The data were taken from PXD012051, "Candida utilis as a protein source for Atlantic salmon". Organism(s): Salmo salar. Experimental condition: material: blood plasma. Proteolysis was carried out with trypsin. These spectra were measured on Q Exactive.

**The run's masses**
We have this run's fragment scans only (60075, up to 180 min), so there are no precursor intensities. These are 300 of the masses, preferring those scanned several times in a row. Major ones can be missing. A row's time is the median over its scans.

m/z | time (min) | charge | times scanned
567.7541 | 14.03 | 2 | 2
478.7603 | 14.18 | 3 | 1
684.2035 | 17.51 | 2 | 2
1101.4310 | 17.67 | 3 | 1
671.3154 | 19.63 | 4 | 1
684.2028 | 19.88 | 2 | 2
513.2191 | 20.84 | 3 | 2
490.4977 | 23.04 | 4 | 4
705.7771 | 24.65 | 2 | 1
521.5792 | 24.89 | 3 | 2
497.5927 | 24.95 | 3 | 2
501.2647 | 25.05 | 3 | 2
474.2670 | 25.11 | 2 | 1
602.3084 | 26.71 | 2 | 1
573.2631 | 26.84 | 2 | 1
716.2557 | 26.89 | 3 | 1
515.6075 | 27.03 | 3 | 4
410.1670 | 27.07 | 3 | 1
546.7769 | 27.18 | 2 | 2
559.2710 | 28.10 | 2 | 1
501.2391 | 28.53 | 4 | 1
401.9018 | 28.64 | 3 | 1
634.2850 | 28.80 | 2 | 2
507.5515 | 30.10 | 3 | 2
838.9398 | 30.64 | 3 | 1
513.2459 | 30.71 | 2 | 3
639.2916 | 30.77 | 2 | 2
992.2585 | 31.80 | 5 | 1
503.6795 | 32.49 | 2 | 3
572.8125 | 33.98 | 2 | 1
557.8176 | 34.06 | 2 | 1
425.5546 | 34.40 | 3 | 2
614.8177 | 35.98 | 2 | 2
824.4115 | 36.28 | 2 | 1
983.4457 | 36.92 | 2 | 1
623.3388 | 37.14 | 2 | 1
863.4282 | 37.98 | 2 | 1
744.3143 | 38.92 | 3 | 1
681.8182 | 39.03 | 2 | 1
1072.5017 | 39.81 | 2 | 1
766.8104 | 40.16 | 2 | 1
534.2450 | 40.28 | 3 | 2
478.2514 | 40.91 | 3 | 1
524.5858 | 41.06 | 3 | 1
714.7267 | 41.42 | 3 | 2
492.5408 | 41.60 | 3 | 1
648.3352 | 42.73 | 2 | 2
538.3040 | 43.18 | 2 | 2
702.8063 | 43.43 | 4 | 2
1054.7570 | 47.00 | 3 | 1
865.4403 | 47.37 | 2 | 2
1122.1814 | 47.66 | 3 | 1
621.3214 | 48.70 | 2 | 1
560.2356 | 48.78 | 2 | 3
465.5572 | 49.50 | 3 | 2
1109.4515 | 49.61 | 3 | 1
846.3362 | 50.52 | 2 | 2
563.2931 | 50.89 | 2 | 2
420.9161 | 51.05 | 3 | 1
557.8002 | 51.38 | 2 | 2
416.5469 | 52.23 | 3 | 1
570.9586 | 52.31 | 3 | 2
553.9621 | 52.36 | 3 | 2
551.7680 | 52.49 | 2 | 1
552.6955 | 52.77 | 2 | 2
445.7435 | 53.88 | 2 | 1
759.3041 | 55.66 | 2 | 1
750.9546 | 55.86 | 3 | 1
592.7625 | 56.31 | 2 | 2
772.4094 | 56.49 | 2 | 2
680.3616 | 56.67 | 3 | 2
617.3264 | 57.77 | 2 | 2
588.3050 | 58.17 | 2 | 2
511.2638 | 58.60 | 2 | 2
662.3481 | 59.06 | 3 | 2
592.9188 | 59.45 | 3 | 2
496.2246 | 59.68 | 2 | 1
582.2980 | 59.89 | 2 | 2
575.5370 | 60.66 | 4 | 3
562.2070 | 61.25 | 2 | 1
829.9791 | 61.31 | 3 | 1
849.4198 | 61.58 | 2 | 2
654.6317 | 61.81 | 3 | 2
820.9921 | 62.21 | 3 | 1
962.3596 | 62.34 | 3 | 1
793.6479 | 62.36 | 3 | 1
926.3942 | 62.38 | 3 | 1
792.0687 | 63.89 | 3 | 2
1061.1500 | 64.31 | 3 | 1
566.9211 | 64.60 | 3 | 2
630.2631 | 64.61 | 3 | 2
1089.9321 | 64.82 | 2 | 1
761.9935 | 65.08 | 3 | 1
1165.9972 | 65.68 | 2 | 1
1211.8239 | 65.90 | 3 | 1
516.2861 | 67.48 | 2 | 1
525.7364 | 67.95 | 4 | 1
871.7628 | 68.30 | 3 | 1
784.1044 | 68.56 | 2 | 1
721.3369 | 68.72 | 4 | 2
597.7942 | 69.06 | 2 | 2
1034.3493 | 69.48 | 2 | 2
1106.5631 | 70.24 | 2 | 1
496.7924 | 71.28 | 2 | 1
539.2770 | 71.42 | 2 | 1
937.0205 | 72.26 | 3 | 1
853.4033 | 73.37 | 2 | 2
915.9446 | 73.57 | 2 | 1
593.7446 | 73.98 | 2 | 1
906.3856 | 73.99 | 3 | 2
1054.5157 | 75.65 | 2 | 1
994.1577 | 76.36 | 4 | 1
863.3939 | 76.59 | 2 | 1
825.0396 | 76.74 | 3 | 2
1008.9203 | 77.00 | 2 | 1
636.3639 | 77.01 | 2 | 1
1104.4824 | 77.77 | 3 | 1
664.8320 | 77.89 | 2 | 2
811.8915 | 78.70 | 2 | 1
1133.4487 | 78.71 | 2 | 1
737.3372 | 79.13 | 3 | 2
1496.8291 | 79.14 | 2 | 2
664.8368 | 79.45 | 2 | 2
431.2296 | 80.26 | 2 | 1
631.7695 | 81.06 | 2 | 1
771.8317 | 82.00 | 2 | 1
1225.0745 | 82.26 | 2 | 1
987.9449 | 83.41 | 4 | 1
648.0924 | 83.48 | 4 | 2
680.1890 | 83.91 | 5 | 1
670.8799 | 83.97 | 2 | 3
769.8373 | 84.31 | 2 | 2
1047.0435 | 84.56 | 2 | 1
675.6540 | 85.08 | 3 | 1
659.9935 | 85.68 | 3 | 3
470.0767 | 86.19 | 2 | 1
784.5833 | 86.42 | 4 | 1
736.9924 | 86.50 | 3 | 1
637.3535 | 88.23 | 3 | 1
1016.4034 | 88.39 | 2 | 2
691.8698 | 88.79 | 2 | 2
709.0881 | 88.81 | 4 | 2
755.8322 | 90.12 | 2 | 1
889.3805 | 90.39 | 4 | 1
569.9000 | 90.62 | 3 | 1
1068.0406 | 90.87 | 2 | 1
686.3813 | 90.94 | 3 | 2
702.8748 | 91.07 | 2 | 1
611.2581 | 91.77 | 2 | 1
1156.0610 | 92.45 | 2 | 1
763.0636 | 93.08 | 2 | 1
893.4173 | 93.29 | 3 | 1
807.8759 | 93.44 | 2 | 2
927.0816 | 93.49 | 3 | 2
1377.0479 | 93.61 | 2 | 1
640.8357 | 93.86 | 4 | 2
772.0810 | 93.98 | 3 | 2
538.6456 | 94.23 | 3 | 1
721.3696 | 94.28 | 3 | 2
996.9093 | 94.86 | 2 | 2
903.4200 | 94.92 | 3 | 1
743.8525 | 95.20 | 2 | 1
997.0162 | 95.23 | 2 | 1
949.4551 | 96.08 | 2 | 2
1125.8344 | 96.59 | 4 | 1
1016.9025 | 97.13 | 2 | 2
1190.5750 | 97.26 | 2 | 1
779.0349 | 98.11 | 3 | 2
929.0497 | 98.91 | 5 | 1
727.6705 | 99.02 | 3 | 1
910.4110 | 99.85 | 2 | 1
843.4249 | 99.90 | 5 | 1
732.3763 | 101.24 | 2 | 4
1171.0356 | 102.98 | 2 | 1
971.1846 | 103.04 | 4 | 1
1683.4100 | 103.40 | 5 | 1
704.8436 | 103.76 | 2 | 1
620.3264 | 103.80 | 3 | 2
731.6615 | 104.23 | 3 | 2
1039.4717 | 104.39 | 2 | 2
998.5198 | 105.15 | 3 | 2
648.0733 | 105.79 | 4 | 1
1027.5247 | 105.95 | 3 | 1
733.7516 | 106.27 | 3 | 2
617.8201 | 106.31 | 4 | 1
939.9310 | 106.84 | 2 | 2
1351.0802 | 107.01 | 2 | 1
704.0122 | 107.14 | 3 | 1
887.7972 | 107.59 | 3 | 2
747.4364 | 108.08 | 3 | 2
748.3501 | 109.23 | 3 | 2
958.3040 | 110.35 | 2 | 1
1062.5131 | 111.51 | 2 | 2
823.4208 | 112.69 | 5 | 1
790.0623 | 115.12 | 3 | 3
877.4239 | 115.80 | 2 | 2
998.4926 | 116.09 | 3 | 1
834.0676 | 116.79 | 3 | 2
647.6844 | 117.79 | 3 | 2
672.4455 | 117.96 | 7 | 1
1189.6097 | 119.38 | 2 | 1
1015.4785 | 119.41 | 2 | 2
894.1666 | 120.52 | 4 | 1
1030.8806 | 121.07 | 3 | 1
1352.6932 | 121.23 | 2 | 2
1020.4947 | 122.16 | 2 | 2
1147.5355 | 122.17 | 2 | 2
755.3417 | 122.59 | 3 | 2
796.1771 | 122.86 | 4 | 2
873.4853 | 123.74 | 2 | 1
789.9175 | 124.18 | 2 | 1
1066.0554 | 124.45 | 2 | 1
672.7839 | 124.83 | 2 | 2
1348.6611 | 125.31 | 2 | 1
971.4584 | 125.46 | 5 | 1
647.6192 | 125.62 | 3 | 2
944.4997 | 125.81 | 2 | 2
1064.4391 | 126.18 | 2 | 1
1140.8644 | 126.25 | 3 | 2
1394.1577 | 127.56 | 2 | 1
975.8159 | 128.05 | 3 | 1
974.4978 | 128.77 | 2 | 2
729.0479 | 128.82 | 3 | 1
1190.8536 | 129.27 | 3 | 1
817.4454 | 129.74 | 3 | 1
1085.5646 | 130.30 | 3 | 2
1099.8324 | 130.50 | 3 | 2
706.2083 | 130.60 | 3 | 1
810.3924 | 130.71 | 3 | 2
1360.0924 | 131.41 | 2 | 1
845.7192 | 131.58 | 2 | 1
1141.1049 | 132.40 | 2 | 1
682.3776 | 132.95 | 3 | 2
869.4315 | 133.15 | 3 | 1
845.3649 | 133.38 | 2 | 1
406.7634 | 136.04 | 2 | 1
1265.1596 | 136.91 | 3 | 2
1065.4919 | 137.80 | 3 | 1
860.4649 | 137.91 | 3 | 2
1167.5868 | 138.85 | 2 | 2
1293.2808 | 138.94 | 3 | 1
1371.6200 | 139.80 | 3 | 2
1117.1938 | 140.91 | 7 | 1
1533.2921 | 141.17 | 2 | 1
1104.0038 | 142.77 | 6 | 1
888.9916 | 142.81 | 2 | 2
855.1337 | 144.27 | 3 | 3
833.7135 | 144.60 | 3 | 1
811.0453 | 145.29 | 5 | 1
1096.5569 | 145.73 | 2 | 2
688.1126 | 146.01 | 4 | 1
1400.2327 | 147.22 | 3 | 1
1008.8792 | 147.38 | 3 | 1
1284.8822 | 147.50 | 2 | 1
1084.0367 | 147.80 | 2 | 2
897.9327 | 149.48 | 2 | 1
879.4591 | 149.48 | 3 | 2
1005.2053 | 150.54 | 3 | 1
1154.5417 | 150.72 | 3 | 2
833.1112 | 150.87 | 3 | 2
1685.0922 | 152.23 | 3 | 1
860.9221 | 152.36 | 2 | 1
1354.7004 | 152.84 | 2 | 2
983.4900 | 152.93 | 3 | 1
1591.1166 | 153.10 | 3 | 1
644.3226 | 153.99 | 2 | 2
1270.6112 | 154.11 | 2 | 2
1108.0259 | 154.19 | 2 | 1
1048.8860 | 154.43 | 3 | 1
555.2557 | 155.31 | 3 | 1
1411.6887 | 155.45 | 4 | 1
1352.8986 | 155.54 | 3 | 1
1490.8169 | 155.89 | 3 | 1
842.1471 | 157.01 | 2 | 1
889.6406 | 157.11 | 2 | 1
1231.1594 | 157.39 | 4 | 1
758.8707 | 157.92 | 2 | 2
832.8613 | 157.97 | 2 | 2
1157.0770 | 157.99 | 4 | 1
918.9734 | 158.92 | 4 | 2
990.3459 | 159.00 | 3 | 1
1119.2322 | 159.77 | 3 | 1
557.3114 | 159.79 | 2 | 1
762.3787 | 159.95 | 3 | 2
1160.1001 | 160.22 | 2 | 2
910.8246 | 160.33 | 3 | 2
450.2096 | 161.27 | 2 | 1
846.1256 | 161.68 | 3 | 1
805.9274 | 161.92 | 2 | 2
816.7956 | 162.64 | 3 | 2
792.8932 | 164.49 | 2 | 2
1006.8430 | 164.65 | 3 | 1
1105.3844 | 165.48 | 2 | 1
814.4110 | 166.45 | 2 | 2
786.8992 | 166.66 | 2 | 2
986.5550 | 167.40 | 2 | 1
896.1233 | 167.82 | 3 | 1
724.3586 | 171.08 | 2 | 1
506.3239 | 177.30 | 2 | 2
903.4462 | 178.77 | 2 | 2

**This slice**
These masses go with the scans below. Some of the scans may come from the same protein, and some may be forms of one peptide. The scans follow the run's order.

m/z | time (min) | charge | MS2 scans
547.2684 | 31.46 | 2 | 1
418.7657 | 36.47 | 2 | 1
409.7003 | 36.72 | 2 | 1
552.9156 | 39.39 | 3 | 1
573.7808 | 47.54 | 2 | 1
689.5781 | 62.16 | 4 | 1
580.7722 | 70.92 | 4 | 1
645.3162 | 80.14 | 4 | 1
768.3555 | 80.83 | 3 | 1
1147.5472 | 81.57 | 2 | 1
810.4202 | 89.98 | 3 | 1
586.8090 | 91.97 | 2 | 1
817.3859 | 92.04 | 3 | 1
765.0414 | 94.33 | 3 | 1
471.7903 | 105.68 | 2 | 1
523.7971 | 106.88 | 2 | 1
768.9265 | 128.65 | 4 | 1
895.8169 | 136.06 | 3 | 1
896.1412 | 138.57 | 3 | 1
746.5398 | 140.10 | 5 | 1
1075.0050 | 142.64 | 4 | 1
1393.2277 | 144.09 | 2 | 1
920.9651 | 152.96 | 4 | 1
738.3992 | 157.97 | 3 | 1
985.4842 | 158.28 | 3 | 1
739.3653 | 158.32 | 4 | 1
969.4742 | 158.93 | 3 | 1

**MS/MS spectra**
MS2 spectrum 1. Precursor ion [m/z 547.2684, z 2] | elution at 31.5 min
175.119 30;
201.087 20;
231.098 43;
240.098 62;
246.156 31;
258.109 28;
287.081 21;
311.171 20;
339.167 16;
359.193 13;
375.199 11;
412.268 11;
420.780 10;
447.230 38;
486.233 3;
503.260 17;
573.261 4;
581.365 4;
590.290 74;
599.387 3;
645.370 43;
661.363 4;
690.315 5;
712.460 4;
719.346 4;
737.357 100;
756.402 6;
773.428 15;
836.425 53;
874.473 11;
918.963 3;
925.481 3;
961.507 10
Explained peaks: 175.119 (y1 +R) | 246.156 (y2 +A) | 375.199 (y3 +E) | 503.260 (y4 +Q) | 590.290 (y5 +S) | 737.357 (y6 +F) | 836.425 (y7 +V) | 258.109 (b2 +EQ) | 240.098 (b2-H2O) | 339.167 (b3-H2O) | 486.233 (b4-H2O) | 201.087 (internal-EA)
Best candidate: EQVFSQEAR, 0.99

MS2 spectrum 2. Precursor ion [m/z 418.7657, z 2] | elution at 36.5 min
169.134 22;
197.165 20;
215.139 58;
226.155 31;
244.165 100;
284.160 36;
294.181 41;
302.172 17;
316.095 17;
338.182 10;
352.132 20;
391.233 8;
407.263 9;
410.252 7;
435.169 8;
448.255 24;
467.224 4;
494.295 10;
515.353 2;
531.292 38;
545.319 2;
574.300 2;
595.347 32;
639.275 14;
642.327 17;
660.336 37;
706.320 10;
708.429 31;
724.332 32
Explained peaks: 294.181 (y2 +FK) | 407.263 (y3 +L) | 494.295 (y4 +S) | 595.347 (y5 +T) | 708.429 (y6 +L) | 410.252 (prec-NH3(2+))
Best candidate: KLTSLFK, 0.50 or KITSLFK, 0.50
Mass alone cannot separate the I and L versions.

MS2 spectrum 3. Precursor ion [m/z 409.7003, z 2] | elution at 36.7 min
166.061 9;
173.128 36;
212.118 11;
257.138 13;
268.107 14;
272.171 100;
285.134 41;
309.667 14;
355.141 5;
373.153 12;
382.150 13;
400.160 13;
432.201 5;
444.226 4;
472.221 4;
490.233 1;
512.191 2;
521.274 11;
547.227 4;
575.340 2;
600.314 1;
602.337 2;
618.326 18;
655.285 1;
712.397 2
Explained peaks: 272.171 (y2 +PR) | 600.314 (y5 +RGD) | 432.201 (b4) | 547.227 (b5 +D)
Best candidate: MSRGDPR, 0.98

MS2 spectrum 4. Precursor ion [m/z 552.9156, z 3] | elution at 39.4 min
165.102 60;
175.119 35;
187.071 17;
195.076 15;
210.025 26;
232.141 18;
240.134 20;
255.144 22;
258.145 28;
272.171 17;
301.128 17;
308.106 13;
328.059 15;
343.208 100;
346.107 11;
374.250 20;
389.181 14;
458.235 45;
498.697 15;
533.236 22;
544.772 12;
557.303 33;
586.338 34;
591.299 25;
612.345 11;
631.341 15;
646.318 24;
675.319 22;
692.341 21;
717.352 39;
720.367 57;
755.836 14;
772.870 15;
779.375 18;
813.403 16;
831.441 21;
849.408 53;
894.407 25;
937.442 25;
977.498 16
Explained peaks: 175.119 (y1 +R) | 272.171 (y2 +P) | 343.208 (y3 +A) | 458.235 (y4 +D) | 557.303 (y5 +V) | 720.367 (y6 +Y) | 849.408 (y7 +E) | 977.498 (y8 +K) | 675.319 (y12(2+)) | 308.106 (b2 +FC(cam)) | 255.144 (y2-NH3) | 544.772 (y9-H2O(2+)) | 187.071 (internal-GE) | 240.134 (internal-EK-H2O) | 258.145 (internal-EK)
Best candidate: FC(cam)GEGEKEYVDAPR, 0.99

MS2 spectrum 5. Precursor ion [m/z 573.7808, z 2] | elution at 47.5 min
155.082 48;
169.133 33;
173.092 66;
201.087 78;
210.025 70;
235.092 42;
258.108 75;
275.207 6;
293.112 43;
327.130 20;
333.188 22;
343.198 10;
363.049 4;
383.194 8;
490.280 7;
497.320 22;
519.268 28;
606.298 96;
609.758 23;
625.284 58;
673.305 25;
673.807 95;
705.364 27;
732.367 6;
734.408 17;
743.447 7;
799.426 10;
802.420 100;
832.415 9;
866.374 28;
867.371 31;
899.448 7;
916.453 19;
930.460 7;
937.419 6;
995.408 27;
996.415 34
Explained peaks: 333.188 (y3 +SAR) | 519.268 (y4 +W) | 606.298 (y5 +S) | 705.364 (y6 +V) | 802.420 (y7 +P) | 916.453 (y8 +N) | 327.130 (b3-H2O)
Best candidate: ETNPVSWSAR, 0.99

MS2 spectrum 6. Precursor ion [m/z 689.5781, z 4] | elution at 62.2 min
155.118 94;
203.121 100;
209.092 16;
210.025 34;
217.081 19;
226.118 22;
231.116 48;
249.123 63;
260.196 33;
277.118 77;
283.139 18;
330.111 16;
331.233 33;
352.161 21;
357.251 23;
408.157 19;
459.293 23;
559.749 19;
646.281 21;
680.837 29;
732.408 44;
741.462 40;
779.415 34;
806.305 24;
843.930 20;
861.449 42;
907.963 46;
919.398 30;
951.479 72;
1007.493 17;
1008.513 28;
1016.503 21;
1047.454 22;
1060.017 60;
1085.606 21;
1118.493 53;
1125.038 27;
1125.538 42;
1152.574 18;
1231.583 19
Explained peaks: 260.196 (y2 +LK) | 357.251 (y3 +P) | 741.462 (y6 +ERV) | 779.415 (y13(2+)) | 843.930 (y14(2+) +E) | 907.963 (y16(2+) +GA) | 951.479 (y17(2+) +S) | 1125.038 (y20(2+) +MSE) | 231.116 (b2 +VM) | 1007.493 (y18-NH3(2+)) | 203.121 (a2) | 408.157 (internal-MFE) | 1125.538 (y20(2+) 13C)
Best candidate: VMFEMSESGAETQDKTQDERVPLK, 0.90

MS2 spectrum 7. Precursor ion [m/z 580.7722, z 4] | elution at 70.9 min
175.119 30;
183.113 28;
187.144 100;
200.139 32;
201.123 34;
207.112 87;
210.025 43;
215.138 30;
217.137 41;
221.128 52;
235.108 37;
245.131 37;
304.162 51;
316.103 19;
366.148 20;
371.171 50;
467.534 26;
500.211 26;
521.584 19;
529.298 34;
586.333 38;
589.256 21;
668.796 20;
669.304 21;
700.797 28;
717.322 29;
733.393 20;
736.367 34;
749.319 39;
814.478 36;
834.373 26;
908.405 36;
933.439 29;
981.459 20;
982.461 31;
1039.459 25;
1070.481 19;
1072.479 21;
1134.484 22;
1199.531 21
Explained peaks: 175.119 (y1 +R) | 1134.484 (y10) | 700.797 (y12(2+) +HE) | 467.534 (y12(3+)) | 749.319 (y13(2+) +P) | 235.108 (b2 +AY) | 366.148 (b3 +M) | 589.256 (y5-CH4SO) | 1070.481 (y10-CH4SO) | 1199.531 (y11-CH4SO) | 668.796 (y12-CH4SO(2+)) | 717.322 (y13-CH4SO(2+)) | 207.112 (a2) | 669.304 (y12-CH4SO(2+) 13C)
Best candidate: AYMLLVMPHEGSSLHDM(ox)ESR picked at isotope +1, 0.75 or other, 0.25

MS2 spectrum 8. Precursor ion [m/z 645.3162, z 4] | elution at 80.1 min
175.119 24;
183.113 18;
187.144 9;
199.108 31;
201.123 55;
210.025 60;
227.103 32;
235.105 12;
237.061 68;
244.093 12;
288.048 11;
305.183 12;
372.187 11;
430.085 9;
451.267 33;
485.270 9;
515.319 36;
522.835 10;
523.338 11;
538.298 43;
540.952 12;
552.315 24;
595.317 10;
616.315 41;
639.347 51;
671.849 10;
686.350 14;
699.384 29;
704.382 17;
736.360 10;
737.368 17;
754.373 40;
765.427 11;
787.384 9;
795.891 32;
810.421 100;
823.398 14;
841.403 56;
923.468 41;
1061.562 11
Explained peaks: 175.119 (y1 +R) | 451.267 (y3 +YI) | 538.298 (y4 +S) | 639.347 (y5 +T) | 754.373 (y6 +D) | 841.403 (y7 +S) | 736.360 (y19(3+)) | 372.187 (b4) | 485.270 (b5 +L) | 1061.562 (b10) | 595.317 (b11(2+) +Q) | 795.891 (b15(2+)) | 823.398 (y7-H2O) | 787.384 (b15-NH3(2+)) | 244.093 (internal-GAD)
Best candidate: KGADLSKDFVQGTQDFSDTSYIR, 0.99

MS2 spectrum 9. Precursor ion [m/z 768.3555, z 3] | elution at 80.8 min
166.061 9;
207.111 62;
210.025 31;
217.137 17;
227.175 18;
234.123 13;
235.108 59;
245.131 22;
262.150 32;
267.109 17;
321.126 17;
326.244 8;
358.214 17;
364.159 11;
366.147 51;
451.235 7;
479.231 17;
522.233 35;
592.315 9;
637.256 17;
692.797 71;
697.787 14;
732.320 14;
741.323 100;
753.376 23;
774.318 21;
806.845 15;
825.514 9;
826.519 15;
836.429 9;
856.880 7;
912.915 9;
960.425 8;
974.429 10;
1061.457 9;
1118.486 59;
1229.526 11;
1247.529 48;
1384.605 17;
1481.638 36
Explained peaks: 262.150 (y2 +SR) | 522.233 (y4 +ME) | 637.256 (y5 +D) | 774.318 (y6 +H) | 974.429 (y8 +SL) | 1061.457 (y9 +S) | 1118.486 (y10 +G) | 1247.529 (y11 +E) | 692.797 (y12(2+) +H) | 1481.638 (y13 +P) | 741.323 (y13(2+)) | 806.845 (y14(2+) +M) | 912.915 (y16(2+) +LV) | 235.108 (b2 +AY) | 366.147 (b3 +M) | 479.231 (b4 +L) | 592.315 (b5 +L) | 1229.526 (y11-H2O) | 732.320 (y13-H2O(2+)) | 207.111 (a2) | 451.235 (a4) | 217.137 (internal-ML-CO) | 227.175 (internal-LL) | 245.131 (internal-ML) | 267.109 (internal-HE) | 326.244 (internal-LLV) | 358.214 (internal-MLL) | 364.159 (internal-PHE)
Best candidate: AYMLLVMPHEGSSLHDMESR, 0.99

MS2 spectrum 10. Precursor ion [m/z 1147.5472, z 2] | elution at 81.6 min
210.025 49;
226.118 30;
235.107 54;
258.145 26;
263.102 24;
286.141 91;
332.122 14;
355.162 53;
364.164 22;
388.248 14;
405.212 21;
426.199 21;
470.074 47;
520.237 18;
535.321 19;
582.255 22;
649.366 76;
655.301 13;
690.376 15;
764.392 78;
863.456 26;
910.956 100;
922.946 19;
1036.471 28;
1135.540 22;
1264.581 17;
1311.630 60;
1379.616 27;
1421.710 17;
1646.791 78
Explained peaks: 388.248 (y3 +IQK) | 535.321 (y4 +F) | 649.366 (y5 +N) | 764.392 (y6 +N(deam)) | 863.456 (y7 +V) | 1646.791 (y14) | 286.141 (b3 +AVD) | 520.237 (b5 +FS) | 922.946 (y16-NH3(2+)) | 258.145 (a3) | 226.118 (internal-QP) | 235.107 (internal-FS) | 263.102 (internal-DF) | 355.162 (internal-PQE) | 426.199 (internal-PQEA)
Best candidate: AVDFSQPQEAETQVN(deam)NFIQK, 0.85 or other, 0.15

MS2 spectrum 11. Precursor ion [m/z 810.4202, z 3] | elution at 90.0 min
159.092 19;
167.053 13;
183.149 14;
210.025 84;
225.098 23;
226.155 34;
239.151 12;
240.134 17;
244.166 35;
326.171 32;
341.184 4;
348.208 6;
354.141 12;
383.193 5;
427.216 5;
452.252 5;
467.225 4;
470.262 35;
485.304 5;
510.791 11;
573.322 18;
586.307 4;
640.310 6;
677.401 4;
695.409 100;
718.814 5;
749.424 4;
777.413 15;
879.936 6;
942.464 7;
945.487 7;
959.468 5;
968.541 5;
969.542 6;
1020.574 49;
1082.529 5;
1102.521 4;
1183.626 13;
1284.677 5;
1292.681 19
Explained peaks: 244.166 (y2 +PK) | 470.262 (y4 +PE) | 695.409 (y6 +PK) | 348.208 (y6(2+)) | 1020.574 (y9 +PLD) | 510.791 (y9(2+)) | 1183.626 (y10 +Y) | 1284.677 (y11 +T) | 226.155 (y2-H2O) | 452.252 (y4-H2O) | 677.401 (y6-H2O) | 239.151 (b2-H2O) | 240.134 (b2-NH3) | 942.464 (b8-NH3) | 326.171 (internal-PLD) | 341.184 (internal-DPK) | 427.216 (internal-TPLD) | 159.092 (imm(W))
Best candidate: QKFETPLDWTYPLDPKPEPK, 0.90

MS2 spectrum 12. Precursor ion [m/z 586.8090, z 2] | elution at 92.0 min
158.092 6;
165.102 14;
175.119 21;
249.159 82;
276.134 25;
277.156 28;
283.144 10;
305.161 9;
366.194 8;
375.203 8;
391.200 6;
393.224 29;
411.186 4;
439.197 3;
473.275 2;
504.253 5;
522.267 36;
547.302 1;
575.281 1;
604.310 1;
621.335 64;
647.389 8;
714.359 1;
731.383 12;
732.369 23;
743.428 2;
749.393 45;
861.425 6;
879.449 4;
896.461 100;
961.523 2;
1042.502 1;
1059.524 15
Explained peaks: 175.119 (y1 +R) | 393.224 (y3 +AF) | 522.267 (y4 +E) | 621.335 (y5 +V) | 749.393 (y6 +Q) | 375.203 (y6(2+)) | 896.461 (y7 +F) | 1059.524 (y8 +Y) | 277.156 (b2 +LY) | 158.092 (y1-NH3) | 305.161 (y2-NH3) | 504.253 (y4-H2O) | 604.310 (y5-NH3) | 731.383 (y6-H2O) | 732.369 (y6-NH3) | 366.194 (y6-H2O(2+)) | 1042.502 (y8-NH3) | 249.159 (a2) | 276.134 (internal-FQ) | 439.197 (internal-YFQ)
Best candidate: LYFQVEAFR, 0.99

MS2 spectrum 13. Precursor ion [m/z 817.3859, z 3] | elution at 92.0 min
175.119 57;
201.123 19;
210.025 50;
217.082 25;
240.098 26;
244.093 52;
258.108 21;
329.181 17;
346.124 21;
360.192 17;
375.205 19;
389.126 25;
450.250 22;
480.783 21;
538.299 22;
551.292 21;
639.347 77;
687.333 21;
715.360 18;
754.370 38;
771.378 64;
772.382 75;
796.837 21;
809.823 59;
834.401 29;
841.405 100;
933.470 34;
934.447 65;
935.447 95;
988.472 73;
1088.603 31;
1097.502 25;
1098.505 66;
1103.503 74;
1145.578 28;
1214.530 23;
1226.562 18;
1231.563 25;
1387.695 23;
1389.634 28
Relative to scan 8, the neutral mass is about 128.10 Da lighter. Recurring here: scan 8's y1, y4, y5, y6 and y7. Shifted by that mass: that scan's b4 to 244.093 (b3 here), b10 to 933.470 (b9 here).
Explained peaks: 175.119 (y1 +R) | 538.299 (y4 +SYI) | 639.347 (y5 +T) | 754.370 (y6 +D) | 841.405 (y7 +S) | 988.472 (y8 +F) | 1103.503 (y9 +D) | 1231.563 (y10 +Q) | 1389.634 (y12 +GT) | 244.093 (b3 +GAD) | 687.333 (b7) | 834.401 (b8 +F) | 933.470 (b9 +V) | 1214.530 (y10-NH3) | 201.123 (internal-LS) | 217.082 (internal-DT) | 375.205 (internal-FVQ)
Best candidate: GADLSKDFVQGTQDFSDTSYIR, 0.99

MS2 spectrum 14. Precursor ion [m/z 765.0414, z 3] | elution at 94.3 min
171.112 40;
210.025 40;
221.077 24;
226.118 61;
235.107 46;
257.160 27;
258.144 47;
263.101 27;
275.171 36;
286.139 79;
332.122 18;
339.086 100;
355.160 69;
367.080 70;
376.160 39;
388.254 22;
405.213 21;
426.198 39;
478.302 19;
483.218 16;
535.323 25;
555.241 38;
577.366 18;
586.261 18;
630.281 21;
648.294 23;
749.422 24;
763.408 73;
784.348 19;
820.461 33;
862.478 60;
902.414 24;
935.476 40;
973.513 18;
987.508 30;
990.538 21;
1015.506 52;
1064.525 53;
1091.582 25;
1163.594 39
Compared with scan 10, this peptide measures about 0.98 Da lighter. The peaks in common include scan 10's b3, y3 and y4. Shifted by that mass: scan 10's y6 to 763.408, y7 to 862.478.
Explained peaks: 275.171 (y2 +QK) | 388.254 (y3 +I) | 535.323 (y4 +F) | 763.408 (y6 +NN) | 862.478 (y7 +V) | 990.538 (y8 +Q) | 1091.582 (y9 +T) | 171.112 (b2 +AV) | 286.139 (b3 +D) | 648.294 (b6 +FSQ) | 257.160 (y2-H2O) | 973.513 (y8-NH3) | 630.281 (b6-H2O) | 258.144 (a3) | 355.160 (internal-PQE) | 376.160 (internal-NNF) | 426.198 (internal-PQEA) | 483.218 (internal-QPQE) | 555.241 (internal-PQEAE)
Best candidate: AVDFSQPQEAETQVNNFIQK, 0.99

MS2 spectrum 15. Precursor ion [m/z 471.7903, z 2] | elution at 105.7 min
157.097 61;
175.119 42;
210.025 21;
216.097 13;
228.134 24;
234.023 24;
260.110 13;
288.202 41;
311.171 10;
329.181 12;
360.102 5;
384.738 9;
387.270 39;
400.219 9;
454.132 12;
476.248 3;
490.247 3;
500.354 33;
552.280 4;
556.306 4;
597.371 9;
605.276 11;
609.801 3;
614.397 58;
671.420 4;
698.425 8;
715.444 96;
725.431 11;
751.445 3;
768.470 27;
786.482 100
Explained peaks: 175.119 (y1 +R) | 288.202 (y2 +L) | 715.444 (y6) | 786.482 (y7 +A) | 157.097 (b2 +GV) | 228.134 (b3 +A) | 384.738 (b8(2+)) | 698.425 (y6-NH3) | 311.171 (internal-EKA-H2O) | 329.181 (internal-EKA)
Best candidate: GVAVEKALR, 0.55 or other, 0.45

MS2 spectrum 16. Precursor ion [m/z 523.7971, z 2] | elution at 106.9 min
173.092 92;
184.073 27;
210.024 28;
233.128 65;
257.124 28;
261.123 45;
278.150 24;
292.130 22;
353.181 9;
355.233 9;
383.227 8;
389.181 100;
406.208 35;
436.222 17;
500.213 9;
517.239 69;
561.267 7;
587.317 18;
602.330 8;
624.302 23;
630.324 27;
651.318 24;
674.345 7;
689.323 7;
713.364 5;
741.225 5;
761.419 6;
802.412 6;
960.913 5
Explained peaks: 761.419 (y6) | 173.092 (b2 +TA) | 383.227 (b4 +IP) | 674.345 (b6 +YQ) | 802.412 (b7 +Q) | 355.233 (y3-H2O)
Best candidate: TAIPYQQLL, 0.99

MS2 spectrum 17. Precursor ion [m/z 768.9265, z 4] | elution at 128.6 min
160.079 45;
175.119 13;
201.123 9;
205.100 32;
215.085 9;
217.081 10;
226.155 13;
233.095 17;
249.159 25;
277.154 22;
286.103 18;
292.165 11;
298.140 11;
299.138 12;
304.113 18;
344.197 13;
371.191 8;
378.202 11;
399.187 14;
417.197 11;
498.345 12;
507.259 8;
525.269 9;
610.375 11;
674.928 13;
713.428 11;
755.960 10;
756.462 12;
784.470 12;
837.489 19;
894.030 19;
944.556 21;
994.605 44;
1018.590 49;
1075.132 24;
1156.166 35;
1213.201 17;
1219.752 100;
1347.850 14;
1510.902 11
Explained peaks: 175.119 (y1 +R) | 498.345 (y4 +PLI) | 713.428 (y6 +NT) | 784.470 (y7 +A) | 994.605 (y9 +PL) | 1219.752 (y11 +PK) | 610.375 (y11(2+)) | 1347.850 (y12 +K) | 1510.902 (y13 +Y) | 755.960 (y13(2+)) | 837.489 (y14(2+) +Y) | 894.030 (y15(2+) +L) | 944.556 (y16(2+) +T) | 1156.166 (y19(2+) +YIF) | 233.095 (b2 +MT) | 215.085 (b2-H2O) | 205.100 (a2) | 201.123 (internal-SL) | 217.081 (internal-TD) | 226.155 (internal-KP) | 249.159 (internal-IY-CO) | 277.154 (internal-IY) | 286.103 (internal-TDS-H2O) | 292.165 (internal-YK) | 304.113 (internal-TDS) | 378.202 (internal-TLY) | 417.197 (internal-TDSL) | 525.269 (internal-YIFT) | 756.462 (y13(2+) 13C)
Best candidate: MTTDSLIYIFTLYYKPKPLANTPLIR, 0.99

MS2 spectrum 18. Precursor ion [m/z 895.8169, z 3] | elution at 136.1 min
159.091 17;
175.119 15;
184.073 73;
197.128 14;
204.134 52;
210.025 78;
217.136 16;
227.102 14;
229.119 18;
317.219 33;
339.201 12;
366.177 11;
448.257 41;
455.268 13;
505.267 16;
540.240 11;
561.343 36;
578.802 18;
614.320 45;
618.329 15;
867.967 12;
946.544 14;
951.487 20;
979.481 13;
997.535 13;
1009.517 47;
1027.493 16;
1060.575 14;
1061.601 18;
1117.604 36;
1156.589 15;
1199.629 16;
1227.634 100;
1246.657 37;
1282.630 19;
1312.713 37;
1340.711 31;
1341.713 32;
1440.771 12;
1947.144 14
Explained peaks: 204.134 (y2 +GK) | 317.219 (y3 +L) | 448.257 (y4 +M) | 561.343 (y5 +L) | 946.544 (y9) | 1060.575 (y10 +N) | 1117.604 (y11 +G) | 1246.657 (y12 +E) | 618.329 (b5) | 1009.517 (b8 +PFF) | 505.267 (b8(2+)) | 1156.589 (b9 +F) | 578.802 (b9(2+)) | 1227.634 (b10 +A) | 614.320 (b10(2+)) | 1340.711 (b11 +I) | 1440.771 (y14-H2O) | 1312.713 (a11) | 229.119 (internal-VE) | 1341.713 (b11 13C)
Best candidate: FTVNRPFFFAIVEGNSNAILMLGK, 0.99

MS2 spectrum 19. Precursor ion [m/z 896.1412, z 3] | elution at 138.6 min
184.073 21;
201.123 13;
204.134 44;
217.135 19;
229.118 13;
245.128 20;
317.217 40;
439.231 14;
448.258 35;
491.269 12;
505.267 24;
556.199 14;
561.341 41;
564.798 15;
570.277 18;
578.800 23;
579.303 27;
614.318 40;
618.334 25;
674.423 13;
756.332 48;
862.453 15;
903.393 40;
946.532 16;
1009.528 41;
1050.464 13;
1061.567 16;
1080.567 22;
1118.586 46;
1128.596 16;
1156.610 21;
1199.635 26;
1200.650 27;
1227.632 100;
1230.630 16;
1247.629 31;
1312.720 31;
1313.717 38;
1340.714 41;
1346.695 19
Relative to scan 18, this peptide measures about 0.97 Da heavier. The peaks in common include that scan's b10, b10(2+), b11, y2, y3, y4, y5 and y9. Shifted by that mass: that scan's y10 to 1061.567, y11 to 1118.586, y12 to 1247.629.
Explained peaks: 204.134 (y2 +GK) | 317.217 (y3 +L) | 448.258 (y4 +M) | 561.341 (y5 +L) | 674.423 (y6 +I) | 946.532 (y9 +SNA) | 1061.567 (y10 +N(deam)) | 1118.586 (y11 +G) | 1247.629 (y12 +E) | 1346.695 (y13 +V) | 618.334 (b5) | 862.453 (b7 +PF) | 1009.528 (b8 +F) | 505.267 (b8(2+)) | 578.800 (b9(2+) +F) | 1227.632 (b10 +A) | 614.318 (b10(2+)) | 1340.714 (b11 +I) | 1199.635 (a10) | 1312.720 (a11) | 201.123 (internal-TV) | 217.135 (internal-PF-CO) | 229.118 (internal-VE) | 245.128 (internal-PF) | 579.303 (b9(2+) 13C) | 1313.717 (a11 13C)
Best candidate: FTVNRPFFFAIVEGN(deam)SNAILMLGK, 0.90 or FTVNRPFFFAIVEGNSN(deam)AILMLGK, 0.05
Too few site-determining ions to place the modification firmly.

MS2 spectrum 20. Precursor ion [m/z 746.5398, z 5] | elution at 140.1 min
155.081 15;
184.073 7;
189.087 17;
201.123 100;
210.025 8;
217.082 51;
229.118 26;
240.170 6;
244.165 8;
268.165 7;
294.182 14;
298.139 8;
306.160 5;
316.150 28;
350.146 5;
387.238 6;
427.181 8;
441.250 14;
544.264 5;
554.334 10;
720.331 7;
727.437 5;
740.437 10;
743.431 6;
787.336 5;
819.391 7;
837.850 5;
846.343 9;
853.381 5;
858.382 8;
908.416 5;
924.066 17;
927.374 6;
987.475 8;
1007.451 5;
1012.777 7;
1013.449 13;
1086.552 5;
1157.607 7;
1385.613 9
Explained peaks: no assignments
Best candidate: no peptide assigned

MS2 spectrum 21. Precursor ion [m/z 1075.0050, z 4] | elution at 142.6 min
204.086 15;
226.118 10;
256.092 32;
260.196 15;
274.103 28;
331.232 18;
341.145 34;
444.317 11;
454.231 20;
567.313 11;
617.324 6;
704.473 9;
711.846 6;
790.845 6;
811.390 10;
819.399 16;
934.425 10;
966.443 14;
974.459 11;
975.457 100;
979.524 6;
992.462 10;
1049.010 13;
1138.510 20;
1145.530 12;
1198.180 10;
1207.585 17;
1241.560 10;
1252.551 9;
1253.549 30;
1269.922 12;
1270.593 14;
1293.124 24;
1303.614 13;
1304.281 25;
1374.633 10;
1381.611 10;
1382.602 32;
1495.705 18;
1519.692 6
Explained peaks: 260.196 (y2 +IK) | 331.232 (y3 +A) | 444.317 (y4 +I) | 704.473 (y6 +FL) | 979.524 (y8 +C(cam)D) | 711.846 (y12(2+)) | 992.462 (y17(2+)) | 1049.010 (y18(2+) +L) | 1207.585 (y21(2+) +SDD) | 974.459 (y26(3+)) | 1269.922 (y34(3+)) | 1303.614 (y35(3+) +T) | 274.103 (b3 +GTD) | 1374.633 (b13) | 1519.692 (y13-H2O) | 256.092 (b3-H2O) | 1241.560 (b12-H2O) | 790.845 (b15-H2O(2+))
Best candidate: GTDLTSDTAHFLDHSLGLSDDLGELFDRGDDC(cam)DFLIAIK picked at isotope +2, 0.90

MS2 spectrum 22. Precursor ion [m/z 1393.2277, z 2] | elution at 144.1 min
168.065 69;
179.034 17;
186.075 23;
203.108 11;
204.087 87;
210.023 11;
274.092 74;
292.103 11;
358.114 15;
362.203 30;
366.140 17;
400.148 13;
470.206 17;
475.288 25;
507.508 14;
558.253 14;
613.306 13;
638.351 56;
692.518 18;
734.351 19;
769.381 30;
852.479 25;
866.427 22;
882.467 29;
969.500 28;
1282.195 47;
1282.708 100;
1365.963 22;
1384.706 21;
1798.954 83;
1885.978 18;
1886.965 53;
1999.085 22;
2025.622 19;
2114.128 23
Explained peaks: 362.203 (y4) | 475.288 (y5 +L) | 638.351 (y6 +Y) | 852.479 (y8 +TL) | 1798.954 (y17) | 1885.978 (y18 +S) | 1999.085 (y19 +L) | 769.381 (b7-H2O) | 882.467 (b8-H2O) | 969.500 (b9-H2O) | 1384.706 (prec-NH3(2+))
Best candidate: QKDSNTLLSPMNTFGSLVTLYLGASK, 0.90

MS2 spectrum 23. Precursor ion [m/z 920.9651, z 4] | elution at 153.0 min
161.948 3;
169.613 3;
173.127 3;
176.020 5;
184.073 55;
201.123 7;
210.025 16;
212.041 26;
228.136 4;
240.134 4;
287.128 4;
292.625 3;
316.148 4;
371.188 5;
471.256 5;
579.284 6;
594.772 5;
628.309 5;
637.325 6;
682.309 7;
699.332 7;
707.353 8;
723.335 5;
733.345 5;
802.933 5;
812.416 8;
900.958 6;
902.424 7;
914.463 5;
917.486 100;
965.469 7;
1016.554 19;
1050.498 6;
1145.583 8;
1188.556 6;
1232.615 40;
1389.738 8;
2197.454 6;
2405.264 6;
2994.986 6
Explained peaks: 579.284 (y5) | 707.353 (y6 +Q) | 917.486 (y8 +PL) | 1016.554 (y9 +V) | 1145.583 (y10 +E) | 1232.615 (y11 +S) | 900.958 (y17(2+)) | 371.188 (b3 +QEL) | 699.332 (b6 +QEA) | 812.416 (b7 +L) | 1188.556 (b11) | 682.309 (b6-NH3) | 173.127 (internal-SL-CO) | 201.123 (internal-SL) | 228.136 (internal-QV) | 316.148 (internal-N(deam)LS)
Best candidate: QELQEALTSMGLGSLFSSPN(deam)LSGVSEVPLQVSSMR picked at isotope +1, 0.50 or QELQEALTSMGLGSLFSSPNLSGVSEVPLQVSSMR picked at isotope +2, 0.35
The extra dalton could be deamidation or an isotope peak.

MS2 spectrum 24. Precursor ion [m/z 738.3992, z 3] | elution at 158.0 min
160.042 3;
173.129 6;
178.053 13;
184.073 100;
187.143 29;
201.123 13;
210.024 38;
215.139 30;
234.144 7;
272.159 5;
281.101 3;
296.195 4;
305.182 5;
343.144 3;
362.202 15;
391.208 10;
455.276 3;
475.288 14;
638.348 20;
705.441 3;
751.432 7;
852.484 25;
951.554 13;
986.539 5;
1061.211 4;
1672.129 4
Against scan 22, the neutral mass is about 572.27 Da lighter. The peaks in common include scan 22's y4, y5, y6 and y8.
Explained peaks: 234.144 (y2 +SK) | 305.182 (y3 +A) | 362.202 (y4 +G) | 475.288 (y5 +L) | 638.348 (y6 +Y) | 751.432 (y7 +L) | 852.484 (y8 +T) | 951.554 (y9 +V) | 215.139 (b2 +TL) | 187.143 (a2) | 173.129 (internal-LS-CO) | 201.123 (internal-LS) | 343.144 (internal-PMN)
Best candidate: TLLSPMNTFGSLVTLYLGASK, 0.90

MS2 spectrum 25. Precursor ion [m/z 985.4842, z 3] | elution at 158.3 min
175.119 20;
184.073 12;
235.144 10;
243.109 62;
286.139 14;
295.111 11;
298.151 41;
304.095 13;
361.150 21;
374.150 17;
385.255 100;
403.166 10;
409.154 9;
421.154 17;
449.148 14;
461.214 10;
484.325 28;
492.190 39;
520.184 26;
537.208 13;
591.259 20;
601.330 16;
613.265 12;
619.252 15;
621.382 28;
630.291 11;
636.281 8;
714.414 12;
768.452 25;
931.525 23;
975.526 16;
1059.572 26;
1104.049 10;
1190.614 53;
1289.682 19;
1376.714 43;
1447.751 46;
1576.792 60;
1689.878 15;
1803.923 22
Explained peaks: 175.119 (y1 +R) | 385.255 (y3 +PL) | 484.325 (y4 +V) | 621.382 (y5 +H) | 768.452 (y6 +F) | 1059.572 (y8 +QY) | 1190.614 (y9 +M) | 1289.682 (y10 +V) | 1376.714 (y11 +S) | 1447.751 (y12 +A) | 1576.792 (y13 +E) | 1689.878 (y14 +I) | 1803.923 (y15 +N) | 243.109 (b3 +AGN) | 374.150 (b4 +M) | 537.208 (b5 +Y) | 636.281 (b6 +V) | 520.184 (b5-NH3) | 619.252 (b6-NH3) | 286.139 (internal-LGD) | 295.111 (internal-MY) | 304.095 (internal-GDM) | 403.166 (internal-GDMV) | 409.154 (internal-NMY)
Best candidate: AGNMYVLGDMVNIEASVMQYFHVPLR, 0.99

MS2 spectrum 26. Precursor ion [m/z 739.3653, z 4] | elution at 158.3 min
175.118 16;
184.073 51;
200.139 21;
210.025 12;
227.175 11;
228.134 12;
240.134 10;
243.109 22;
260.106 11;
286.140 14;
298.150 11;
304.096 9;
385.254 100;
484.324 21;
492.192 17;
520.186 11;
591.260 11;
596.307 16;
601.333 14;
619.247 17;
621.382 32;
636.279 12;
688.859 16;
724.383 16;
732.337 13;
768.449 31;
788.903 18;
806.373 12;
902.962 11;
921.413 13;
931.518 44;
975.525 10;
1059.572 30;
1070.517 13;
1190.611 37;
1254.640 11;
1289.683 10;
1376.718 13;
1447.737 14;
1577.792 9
Same neutral mass as scan 25, in a different charge state and at about the same time. Recurring here: that scan's y4, y5, y6, y8, y9, y10, y11 and y12.
Explained peaks: 175.118 (y1 +R) | 385.254 (y3 +PL) | 484.324 (y4 +V) | 621.382 (y5 +H) | 768.449 (y6 +F) | 931.518 (y7 +Y) | 1059.572 (y8 +Q) | 1190.611 (y9 +M) | 1289.683 (y10 +V) | 1376.718 (y11 +S) | 688.859 (y11(2+)) | 1447.737 (y12 +A) | 724.383 (y12(2+)) | 788.903 (y13(2+) +E) | 243.109 (b3 +AGN) | 636.279 (b6 +MYV) | 921.413 (b9 +LGD) | 520.186 (b5-NH3) | 619.247 (b6-NH3) | 732.337 (b7-NH3) | 200.139 (internal-NI-CO) | 228.134 (internal-NI) | 260.106 (internal-MQ) | 286.140 (internal-LGD) | 304.096 (internal-GDM)
Best candidate: AGNMYVLGDMVNIEASVMQYFHVPLR, 0.99

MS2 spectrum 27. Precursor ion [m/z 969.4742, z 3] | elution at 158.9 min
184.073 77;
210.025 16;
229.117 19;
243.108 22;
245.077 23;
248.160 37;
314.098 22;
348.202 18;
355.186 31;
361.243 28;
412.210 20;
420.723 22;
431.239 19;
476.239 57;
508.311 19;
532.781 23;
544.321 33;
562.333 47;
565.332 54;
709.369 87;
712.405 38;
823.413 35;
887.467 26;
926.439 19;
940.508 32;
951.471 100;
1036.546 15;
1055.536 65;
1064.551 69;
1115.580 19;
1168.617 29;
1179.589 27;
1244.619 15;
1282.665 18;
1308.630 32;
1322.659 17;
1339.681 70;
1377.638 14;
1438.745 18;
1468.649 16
Explained peaks: no assignments
Best candidate: unidentified

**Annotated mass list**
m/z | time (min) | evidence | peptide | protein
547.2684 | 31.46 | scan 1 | EQVFSQEAR | Alpha-2-antiplasmin-like (A0A1S3RM62)
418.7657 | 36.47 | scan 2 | KLTSLFK (I or L uncertain) | ANGT
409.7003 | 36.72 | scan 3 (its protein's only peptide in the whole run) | MSRGDPR | Serrate RNA effector molecule homolog isoform X1 (A0A1S3LRH5) (rests on one peptide)
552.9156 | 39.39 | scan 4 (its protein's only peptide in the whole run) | FC(cam)GEGEKEYVDAPR | masp2 (rests on one peptide)
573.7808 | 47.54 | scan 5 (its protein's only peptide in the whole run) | ETNPVSWSAR | LG3BP (rests on one peptide)
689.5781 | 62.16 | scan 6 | VMFEMSESGAETQDKTQDERVPLK | ANGT
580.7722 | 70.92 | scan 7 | AYMLLVMPHEGSSLHDM(ox)ESR picked at isotope +1 (uncertain) | ANGT, if the peptide is right
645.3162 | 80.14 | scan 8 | KGADLSKDFVQGTQDFSDTSYIR | ANGT
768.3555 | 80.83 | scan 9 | AYMLLVMPHEGSSLHDMESR | ANGT
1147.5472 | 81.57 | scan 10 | AVDFSQPQEAETQVN(deam)NFIQK | ANGT
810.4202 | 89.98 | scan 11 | QKFETPLDWTYPLDPKPEPK | Zona pellucida sperm-binding protein 3 (A0A1S3KPB9)
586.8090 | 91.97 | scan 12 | LYFQVEAFR | Zona pellucida sperm-binding protein 3 (A0A1S3KPB9)
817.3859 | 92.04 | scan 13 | GADLSKDFVQGTQDFSDTSYIR | ANGT
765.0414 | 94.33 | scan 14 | AVDFSQPQEAETQVNNFIQK | ANGT
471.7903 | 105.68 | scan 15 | GVAVEKALR (uncertain) | mical3a, if the peptide is right
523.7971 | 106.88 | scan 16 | TAIPYQQLL | ANGT
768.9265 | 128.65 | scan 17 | MTTDSLIYIFTLYYKPKPLANTPLIR | Zona pellucida sperm-binding protein 3 (A0A1S3KPB9)
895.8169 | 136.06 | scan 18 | FTVNRPFFFAIVEGNSNAILMLGK | ANGT
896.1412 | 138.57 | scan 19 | FTVNRPFFFAIVEGN(deam)SNAILMLGK (site uncertain) | ANGT
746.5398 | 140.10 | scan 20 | unassigned | -
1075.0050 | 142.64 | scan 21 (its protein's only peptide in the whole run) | GTDLTSDTAHFLDHSLGLSDDLGELFDRGDDC(cam)DFLIAIK picked at isotope +2 | LG3BP (rests on one peptide)
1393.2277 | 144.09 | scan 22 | QKDSNTLLSPMNTFGSLVTLYLGASK | ANGT
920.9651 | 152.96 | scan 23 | QELQEALTSMGLGSLFSSPN(deam)LSGVSEVPLQVSSMR picked at isotope +1 (uncertain) | Alpha-2-antiplasmin-like (A0A1S3RM62)
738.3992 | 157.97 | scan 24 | TLLSPMNTFGSLVTLYLGASK | ANGT
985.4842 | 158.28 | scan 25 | AGNMYVLGDMVNIEASVMQYFHVPLR | Zona pellucida sperm-binding protein 3 (A0A1S3KPB9)
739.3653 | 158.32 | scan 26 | AGNMYVLGDMVNIEASVMQYFHVPLR | Zona pellucida sperm-binding protein 3 (A0A1S3KPB9)
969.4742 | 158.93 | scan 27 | unassigned | -

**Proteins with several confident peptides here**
- Scans 1 and 23: 2 peptides of Alpha-2-antiplasmin-like (LOC106603572, A0A1S3RM62). These scans cover residues 34-42 and 303-337 of its 501 residues.
- Scans 2, 6, 8, 9, 10, 13, 14, 16, 18, 19, 22 and 24: 10 peptides of Angiotensinogen (ANGT, B5X4A7). These scans cover residues 104-129, 131-139, 187-229, 234-240, 314-333 and 406-453 of its 459 residues. Scan 7 may belong here too.
- Scans 5 and 21: 2 peptides of Galectin-3-binding protein (LG3BP, B5X3W8). These scans cover residues 142-180 and 499-508 of its 597 residues.
- Scans 11, 12, 17, 25 and 26: 4 peptides of Zona pellucida sperm-binding protein 3 (LOC100380781, A0A1S3KPB9). These scans cover residues 66-85, 162-187, 243-268 and 318-326 of its 437 residues.